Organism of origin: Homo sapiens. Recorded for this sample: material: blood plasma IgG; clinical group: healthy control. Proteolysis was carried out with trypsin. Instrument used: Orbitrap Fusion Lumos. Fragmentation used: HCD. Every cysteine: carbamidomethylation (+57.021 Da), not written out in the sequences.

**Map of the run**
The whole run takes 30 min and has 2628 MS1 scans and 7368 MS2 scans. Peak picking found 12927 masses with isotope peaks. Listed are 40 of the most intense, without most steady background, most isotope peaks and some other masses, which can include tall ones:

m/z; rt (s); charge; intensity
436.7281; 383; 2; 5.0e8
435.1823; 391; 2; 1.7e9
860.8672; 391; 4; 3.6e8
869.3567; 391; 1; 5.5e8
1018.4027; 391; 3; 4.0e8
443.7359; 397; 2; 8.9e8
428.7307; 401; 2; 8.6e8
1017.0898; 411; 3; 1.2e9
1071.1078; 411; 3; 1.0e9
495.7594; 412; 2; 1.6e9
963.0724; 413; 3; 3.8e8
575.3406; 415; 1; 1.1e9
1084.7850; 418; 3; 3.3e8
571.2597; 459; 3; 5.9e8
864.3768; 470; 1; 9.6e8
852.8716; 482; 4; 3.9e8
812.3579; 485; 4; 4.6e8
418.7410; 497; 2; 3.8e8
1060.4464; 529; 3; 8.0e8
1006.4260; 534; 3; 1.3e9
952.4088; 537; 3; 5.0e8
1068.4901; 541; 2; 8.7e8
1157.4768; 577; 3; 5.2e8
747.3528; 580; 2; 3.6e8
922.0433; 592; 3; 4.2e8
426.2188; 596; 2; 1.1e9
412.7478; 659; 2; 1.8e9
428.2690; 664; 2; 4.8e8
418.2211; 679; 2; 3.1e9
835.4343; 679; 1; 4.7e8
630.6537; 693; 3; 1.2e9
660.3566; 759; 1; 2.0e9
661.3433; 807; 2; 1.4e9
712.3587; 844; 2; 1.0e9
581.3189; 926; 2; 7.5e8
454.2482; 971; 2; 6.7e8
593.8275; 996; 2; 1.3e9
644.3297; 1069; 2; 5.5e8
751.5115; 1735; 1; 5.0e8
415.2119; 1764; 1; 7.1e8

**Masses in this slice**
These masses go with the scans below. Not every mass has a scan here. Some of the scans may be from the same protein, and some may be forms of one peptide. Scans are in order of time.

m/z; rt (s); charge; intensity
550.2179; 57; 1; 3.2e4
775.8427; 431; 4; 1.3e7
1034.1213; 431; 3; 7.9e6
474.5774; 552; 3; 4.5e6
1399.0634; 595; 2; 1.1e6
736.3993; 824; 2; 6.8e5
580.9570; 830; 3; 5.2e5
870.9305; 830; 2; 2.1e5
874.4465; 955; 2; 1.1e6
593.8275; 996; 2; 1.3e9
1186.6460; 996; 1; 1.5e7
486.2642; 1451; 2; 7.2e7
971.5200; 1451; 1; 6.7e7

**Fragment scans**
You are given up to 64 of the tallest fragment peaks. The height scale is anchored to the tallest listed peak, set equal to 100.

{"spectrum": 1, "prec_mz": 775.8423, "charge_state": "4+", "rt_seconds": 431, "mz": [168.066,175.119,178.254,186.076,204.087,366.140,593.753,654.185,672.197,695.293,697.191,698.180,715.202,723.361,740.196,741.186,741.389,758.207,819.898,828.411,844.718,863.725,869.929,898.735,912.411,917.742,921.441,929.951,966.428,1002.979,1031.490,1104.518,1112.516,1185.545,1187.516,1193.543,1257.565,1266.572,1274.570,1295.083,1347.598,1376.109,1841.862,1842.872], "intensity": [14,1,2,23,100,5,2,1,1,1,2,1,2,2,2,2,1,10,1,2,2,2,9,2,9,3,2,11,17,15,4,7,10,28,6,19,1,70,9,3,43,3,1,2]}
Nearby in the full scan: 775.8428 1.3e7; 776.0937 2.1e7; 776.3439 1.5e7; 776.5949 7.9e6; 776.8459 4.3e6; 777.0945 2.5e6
Fragment annotation: none
Likeliest peptide: not identified

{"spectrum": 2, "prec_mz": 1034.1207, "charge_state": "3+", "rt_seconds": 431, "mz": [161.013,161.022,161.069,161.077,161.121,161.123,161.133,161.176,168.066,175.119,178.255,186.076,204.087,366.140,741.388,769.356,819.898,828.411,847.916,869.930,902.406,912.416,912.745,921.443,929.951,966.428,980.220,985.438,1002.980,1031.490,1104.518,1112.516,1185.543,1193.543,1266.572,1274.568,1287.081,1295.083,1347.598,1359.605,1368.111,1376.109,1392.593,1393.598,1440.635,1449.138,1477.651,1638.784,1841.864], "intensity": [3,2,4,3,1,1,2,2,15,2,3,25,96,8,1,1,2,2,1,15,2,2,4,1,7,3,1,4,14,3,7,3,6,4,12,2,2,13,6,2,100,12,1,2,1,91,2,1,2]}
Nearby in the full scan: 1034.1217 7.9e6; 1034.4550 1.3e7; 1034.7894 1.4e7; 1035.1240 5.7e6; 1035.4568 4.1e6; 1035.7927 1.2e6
Fragment annotation: none
Likeliest peptide: unidentified

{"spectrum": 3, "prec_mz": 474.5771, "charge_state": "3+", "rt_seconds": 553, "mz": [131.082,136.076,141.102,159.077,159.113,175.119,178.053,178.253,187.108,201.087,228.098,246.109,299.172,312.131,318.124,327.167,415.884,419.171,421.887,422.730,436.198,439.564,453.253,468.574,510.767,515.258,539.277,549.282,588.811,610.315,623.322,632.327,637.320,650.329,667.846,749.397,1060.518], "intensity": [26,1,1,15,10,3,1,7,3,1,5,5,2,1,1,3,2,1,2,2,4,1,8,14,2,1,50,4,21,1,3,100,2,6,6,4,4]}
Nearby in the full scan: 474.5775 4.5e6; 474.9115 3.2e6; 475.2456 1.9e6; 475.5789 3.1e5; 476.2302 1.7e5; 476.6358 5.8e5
Fragment annotation: {"y11(2+)": 632.33, "y9(2+)": 539.28, "a2": 131.08, "y10(2+)": 588.81, "b2": 159.08, "precursor-18(3+)": 468.57, "internal-SV-28": 159.11, "y7(2+)": 453.25, "y5": 650.33, "y12(2+)": 667.85, "b3": 246.11, "b3-18": 228.10, "y3": 436.20, "y9-17": 1060.52, "y4": 549.28, "y6": 749.40, "y11-18(2+)": 623.32, "y1": 175.12, "b4-18": 327.17, "internal-SV": 187.11, "y11(3+)": 421.89, "y8(2+)": 510.77, "y3-17": 419.17, "y2-17": 318.12}
Likeliest peptide: SASVGDRVTITCR
Confidence in the match: almost certain, 99%

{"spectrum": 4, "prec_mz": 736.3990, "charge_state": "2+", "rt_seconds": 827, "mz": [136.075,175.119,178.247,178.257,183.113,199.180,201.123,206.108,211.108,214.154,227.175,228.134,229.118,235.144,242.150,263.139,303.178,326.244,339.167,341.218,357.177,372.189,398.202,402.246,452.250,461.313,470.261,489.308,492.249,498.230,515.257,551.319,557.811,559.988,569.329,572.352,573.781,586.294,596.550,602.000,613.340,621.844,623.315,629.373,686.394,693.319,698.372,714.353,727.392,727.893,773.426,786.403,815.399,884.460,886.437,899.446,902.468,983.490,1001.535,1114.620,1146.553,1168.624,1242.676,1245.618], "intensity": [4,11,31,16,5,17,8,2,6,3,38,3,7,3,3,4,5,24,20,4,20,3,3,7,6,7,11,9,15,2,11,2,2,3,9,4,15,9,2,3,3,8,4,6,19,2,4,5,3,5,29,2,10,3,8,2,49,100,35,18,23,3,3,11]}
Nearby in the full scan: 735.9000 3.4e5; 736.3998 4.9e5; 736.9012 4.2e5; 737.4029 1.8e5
Fragment annotation: {"y10": 983.49, "b2": 227.18, "b3": 326.24, "y11": 1146.55, "a2": 199.18, "y10(2+)": 492.25, "y11(2+)": 573.78, "y1": 175.12, "y5": 515.26, "y12": 1245.62, "y8": 815.40, "b4": 489.31, "y6": 586.29, "y9": 886.44, "a4": 461.31, "y7": 714.35, "precursor-18(2+) 13C": 727.89, "y12(2+)": 623.32, "immonium Y": 136.08, "internal-VY": 263.14, "precursor-18(2+)": 727.39, "internal-PATQ": 398.20, "internal-VY-28": 235.14, "internal-ATQA": 372.19, "y5-17": 498.23}
Likeliest peptide: LLVYPATQAPAGDR
Confidence in the match: almost certain, 99%

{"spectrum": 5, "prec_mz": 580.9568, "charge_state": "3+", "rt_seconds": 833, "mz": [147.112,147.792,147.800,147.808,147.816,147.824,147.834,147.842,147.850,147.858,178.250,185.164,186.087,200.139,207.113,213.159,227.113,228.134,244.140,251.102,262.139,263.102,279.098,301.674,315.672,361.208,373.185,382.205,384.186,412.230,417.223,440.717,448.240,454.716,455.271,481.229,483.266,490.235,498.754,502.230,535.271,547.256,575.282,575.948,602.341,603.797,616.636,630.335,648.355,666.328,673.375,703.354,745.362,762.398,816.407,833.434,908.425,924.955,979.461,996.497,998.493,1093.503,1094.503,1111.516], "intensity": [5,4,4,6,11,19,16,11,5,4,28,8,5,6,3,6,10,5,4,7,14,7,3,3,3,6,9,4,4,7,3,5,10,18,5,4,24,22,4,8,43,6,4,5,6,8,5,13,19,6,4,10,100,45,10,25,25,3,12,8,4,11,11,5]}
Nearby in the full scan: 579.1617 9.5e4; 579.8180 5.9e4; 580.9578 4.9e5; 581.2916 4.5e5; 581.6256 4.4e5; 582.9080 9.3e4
Fragment annotation: {"b7": 745.36, "y7": 762.40, "y5": 535.27, "b8": 908.43, "y8": 833.43, "b5": 483.27, "b9(2+)": 490.24, "y6": 648.36, "b8(2+)": 454.72, "y2": 262.14, "b6": 630.34, "b9": 979.46, "y10-17": 1094.50, "b10": 1093.50, "y8-17": 816.41, "y4": 448.24, "b2-17": 227.11, "b7(2+)": 373.19, "internal-PAAFD": 502.23, "b11(2+)": 603.80, "y9": 996.50, "b4": 412.23, "internal-DY-28": 251.10, "internal-FD": 263.10, "b10(2+)": 547.26, "y3": 361.21, "internal-NL-28": 200.14, "a6": 602.34, "y10": 1111.52, "internal-AN": 186.09, "internal-NL": 228.13, "a5": 455.27, "y1": 147.11, "b9-18(2+)": 481.23, "b2": 244.14, "y9(2+)": 498.75, "precursor-17(3+)": 575.28, "b6(2+)": 315.67, "internal-DY": 279.10, "y8(2+)": 417.22}
Likeliest peptide: SRPAAFDYANLSSVDK
Confidence in the match: almost certain, 99%

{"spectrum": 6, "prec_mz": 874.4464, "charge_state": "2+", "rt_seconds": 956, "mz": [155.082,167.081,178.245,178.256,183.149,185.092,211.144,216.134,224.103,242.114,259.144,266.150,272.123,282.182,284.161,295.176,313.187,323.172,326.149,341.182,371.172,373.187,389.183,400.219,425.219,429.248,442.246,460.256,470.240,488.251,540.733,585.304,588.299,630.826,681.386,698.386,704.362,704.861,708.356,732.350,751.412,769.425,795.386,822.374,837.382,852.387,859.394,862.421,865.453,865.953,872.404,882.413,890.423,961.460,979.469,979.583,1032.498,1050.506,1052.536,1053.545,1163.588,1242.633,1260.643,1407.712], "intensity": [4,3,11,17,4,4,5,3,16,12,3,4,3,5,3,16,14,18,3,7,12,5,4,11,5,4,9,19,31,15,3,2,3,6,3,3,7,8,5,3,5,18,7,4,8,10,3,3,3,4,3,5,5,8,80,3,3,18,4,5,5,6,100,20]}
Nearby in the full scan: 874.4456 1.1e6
Fragment annotation: {"y14": 1260.64, "y11": 979.47, "b5-18": 470.24, "y15": 1407.71, "a5": 460.26, "b4-18": 323.17, "b8": 769.43, "y12": 1050.51, "b3-18": 224.10, "b5": 488.25, "a4": 313.19, "b3": 242.11, "internal-PSSK": 400.22, "y11-18": 961.46, "y15(2+) 13C": 704.86, "y9": 795.39, "y15(2+)": 704.36, "b4": 341.18, "y14(2+)": 630.83, "y14-18": 1242.63, "y13": 1163.59, "internal-PL": 211.14, "b8-18": 751.41, "internal-PLA": 282.18, "y8": 708.36, "y10": 882.41, "b2": 155.08, "internal-PL-28": 183.15, "internal-PSV-18": 266.15, "internal-FPLA": 429.25, "internal-PS": 185.09, "b7": 698.39, "internal-SK": 216.13, "internal-PSV": 284.16, "internal-PS-18": 167.08, "internal-PSSKST": 588.30, "internal-PSS": 272.12, "y12-18": 1032.50, "b6": 585.30}
Likeliest peptide: GPSVFPLAPSSKSTSGGTA
Confidence in the match: almost certain, 99%

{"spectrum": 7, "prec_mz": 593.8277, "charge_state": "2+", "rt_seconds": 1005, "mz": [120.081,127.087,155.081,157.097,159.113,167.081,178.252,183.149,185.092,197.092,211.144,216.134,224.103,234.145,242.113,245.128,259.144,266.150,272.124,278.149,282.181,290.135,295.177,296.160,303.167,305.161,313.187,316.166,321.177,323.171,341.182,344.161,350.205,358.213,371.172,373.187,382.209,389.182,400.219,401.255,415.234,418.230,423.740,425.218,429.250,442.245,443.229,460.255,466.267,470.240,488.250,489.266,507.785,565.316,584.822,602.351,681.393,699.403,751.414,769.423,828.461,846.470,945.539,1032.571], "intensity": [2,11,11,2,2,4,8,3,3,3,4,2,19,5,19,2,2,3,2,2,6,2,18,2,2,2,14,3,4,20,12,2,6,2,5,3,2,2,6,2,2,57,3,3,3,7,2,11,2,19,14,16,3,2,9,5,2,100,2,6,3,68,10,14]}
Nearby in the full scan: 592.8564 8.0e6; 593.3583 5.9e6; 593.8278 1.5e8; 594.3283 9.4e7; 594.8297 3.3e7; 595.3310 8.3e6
Against scan 6, the neutral mass is about 561.24 Da lighter. Shared peaks include scan 6's b2, b3, b4, b5 and b8. Moved by the same mass: that scan's y9 to 234.15 (y2 here), y10 to 321.18 (y3 here), y11 to 418.23 (y4 here), y12 to 489.27 (y5 here), y13 to 602.35 (y6 here).
Fragment annotation: {"y7": 699.40, "y8": 846.47, "y4": 418.23, "b4-18": 323.17, "b5-18": 470.24, "b3-18": 224.10, "b3": 242.11, "y5": 489.27, "a4": 313.19, "b5": 488.25, "y10": 1032.57, "b4": 341.18, "b2": 155.08, "a2": 127.09, "a5": 460.26, "y9": 945.54, "precursor-18(2+)": 584.82, "internal-PLA": 282.18, "y7(2+)": 350.21, "b8": 769.42, "y4-18": 400.22, "y6": 602.35, "y2": 234.15, "y3": 321.18, "internal-PL": 211.14, "internal-PS-18": 167.08, "internal-FPLA": 429.25, "y10-18(2+)": 507.79, "y8-18": 828.46, "internal-PS": 185.09, "internal-PL-28": 183.15, "y8(2+)": 423.74, "internal-FP": 245.13, "internal-PSS": 272.12, "y7-18": 681.39, "internal-FPL": 358.21, "y2-18": 216.13, "immonium F": 120.08, "y11(2+)": 565.32, "y3-18": 303.17, "b8-18": 751.41, "internal-PS-28": 157.10, "internal-PLAPS": 466.27}
Likeliest peptide: GPSVFPLAPSSK
Confidence in the match: almost certain, 99%

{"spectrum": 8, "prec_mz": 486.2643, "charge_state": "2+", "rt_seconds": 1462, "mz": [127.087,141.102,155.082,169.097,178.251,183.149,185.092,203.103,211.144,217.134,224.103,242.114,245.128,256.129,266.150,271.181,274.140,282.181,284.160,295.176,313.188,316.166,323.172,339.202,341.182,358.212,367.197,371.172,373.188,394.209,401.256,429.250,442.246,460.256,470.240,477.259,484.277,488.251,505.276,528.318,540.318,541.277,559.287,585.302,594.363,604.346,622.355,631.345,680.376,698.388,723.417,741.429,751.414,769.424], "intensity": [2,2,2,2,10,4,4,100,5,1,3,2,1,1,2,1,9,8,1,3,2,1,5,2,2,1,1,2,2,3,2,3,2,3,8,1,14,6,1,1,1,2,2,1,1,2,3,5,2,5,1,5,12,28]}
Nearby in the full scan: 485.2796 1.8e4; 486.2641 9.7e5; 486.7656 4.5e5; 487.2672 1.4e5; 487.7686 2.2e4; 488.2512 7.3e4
Against scan 7, the neutral mass is about 215.13 Da lighter. Shared peaks include that scan's b2, b3, b4, b5 and b8. Shifted by that mass: scan 7's y4 to 203.10 (y2 here), y5 to 274.14 (y3 here), y7 to 484.28 (y5 here), y8 to 631.35 (y6 here).
Fragment annotation: {"y2": 203.10, "b8": 769.42, "y5": 484.28, "b8-18": 751.41, "y3": 274.14, "b5-18": 470.24, "internal-PLA": 282.18, "b5": 488.25, "internal-PL": 211.14, "b7": 698.39, "a8": 741.43, "b4-18": 323.17, "y6": 631.35, "internal-PL-28": 183.15, "y2-18": 185.09, "b3-18": 224.10, "internal-FPLA": 429.25, "a5": 460.26, "b2": 155.08, "internal-AP": 169.10, "internal-PSV-18": 266.15, "b7-18": 680.38, "b3": 242.11, "a4": 313.19, "b4": 341.18, "internal-AP-28": 141.10, "a2": 127.09, "internal-FP": 245.13, "precursor-18(2+)": 477.26, "internal-PSV": 284.16, "internal-FPL": 358.21, "y3-18": 256.13, "b6": 585.30, "internal-FP-28": 217.13}
Likeliest peptide: GPSVFPLAPS
Confidence in the match: almost certain, 99%

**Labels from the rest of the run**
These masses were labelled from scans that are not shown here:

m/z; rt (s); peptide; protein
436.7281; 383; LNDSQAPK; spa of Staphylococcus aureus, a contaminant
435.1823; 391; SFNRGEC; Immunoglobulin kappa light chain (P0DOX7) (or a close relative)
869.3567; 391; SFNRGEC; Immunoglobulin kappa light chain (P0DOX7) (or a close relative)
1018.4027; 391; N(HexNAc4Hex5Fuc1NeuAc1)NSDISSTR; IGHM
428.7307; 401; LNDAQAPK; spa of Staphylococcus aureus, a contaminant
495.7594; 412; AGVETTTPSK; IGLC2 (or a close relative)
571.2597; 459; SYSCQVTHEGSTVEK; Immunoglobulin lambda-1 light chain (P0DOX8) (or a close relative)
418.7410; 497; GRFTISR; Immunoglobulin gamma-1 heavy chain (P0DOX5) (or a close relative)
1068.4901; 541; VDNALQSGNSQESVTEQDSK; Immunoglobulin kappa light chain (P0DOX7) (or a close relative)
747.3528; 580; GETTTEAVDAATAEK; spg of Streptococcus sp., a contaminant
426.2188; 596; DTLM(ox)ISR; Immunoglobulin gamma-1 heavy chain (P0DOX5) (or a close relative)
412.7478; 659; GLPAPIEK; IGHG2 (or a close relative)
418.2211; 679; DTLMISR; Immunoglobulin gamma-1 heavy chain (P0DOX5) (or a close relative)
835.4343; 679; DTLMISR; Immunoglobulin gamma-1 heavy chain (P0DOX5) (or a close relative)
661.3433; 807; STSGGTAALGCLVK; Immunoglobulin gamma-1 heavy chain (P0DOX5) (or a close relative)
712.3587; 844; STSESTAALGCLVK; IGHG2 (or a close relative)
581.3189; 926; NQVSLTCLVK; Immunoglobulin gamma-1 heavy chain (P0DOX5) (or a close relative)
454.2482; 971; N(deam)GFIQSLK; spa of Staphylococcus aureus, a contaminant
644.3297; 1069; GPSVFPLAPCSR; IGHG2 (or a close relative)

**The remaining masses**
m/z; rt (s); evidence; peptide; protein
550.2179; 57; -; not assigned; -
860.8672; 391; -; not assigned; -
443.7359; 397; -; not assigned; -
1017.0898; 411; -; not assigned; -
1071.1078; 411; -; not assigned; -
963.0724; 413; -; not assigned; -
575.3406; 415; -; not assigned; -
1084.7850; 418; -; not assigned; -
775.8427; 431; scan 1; not assigned; -
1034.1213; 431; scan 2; not assigned; -
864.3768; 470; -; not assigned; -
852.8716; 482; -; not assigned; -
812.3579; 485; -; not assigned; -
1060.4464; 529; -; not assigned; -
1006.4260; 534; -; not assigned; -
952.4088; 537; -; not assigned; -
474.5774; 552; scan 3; SASVGDRVTITCR; Immunoglobulin kappa light chain (P0DOX7) (or a close relative)
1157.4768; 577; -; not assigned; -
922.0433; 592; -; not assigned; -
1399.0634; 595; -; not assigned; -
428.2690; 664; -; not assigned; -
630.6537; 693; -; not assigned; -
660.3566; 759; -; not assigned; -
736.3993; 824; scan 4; LLVYPATQAPAGDR; Protease 1 (P15636) of Achromobacter lyticus, a contaminant
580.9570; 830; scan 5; SRPAAFDYANLSSVDK; Protease 1 (P15636) of Achromobacter lyticus, a contaminant
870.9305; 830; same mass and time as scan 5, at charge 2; SRPAAFDYANLSSVDK; Protease 1 (P15636) of Achromobacter lyticus, a contaminant
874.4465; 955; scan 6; GPSVFPLAPSSKSTSGGTA; Immunoglobulin gamma-1 heavy chain (P0DOX5) (or a close relative)
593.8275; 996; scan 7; GPSVFPLAPSSK; Immunoglobulin gamma-1 heavy chain (P0DOX5) (or a close relative)
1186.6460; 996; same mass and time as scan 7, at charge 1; GPSVFPLAPSSK; Immunoglobulin gamma-1 heavy chain (P0DOX5) (or a close relative)
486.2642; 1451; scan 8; GPSVFPLAPS; Immunoglobulin gamma-1 heavy chain (P0DOX5) (or a close relative)
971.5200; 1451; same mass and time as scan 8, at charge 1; GPSVFPLAPS; Immunoglobulin gamma-1 heavy chain (P0DOX5) (or a close relative)
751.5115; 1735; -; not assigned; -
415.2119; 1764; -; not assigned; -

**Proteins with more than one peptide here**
- Scans 4 and 5: 2 peptides of Protease 1 (P15636, Achromobacter lyticus), a common contaminant. These scans cover residues 24-39 and 123-136 of its 653 residues.
- Scans 6, 7 and 8: 3 peptides of Immunoglobulin gamma-1 heavy chain (P0DOX5). These scans cover residues 124-142 of its 449 residues. Each could also come from a close relative.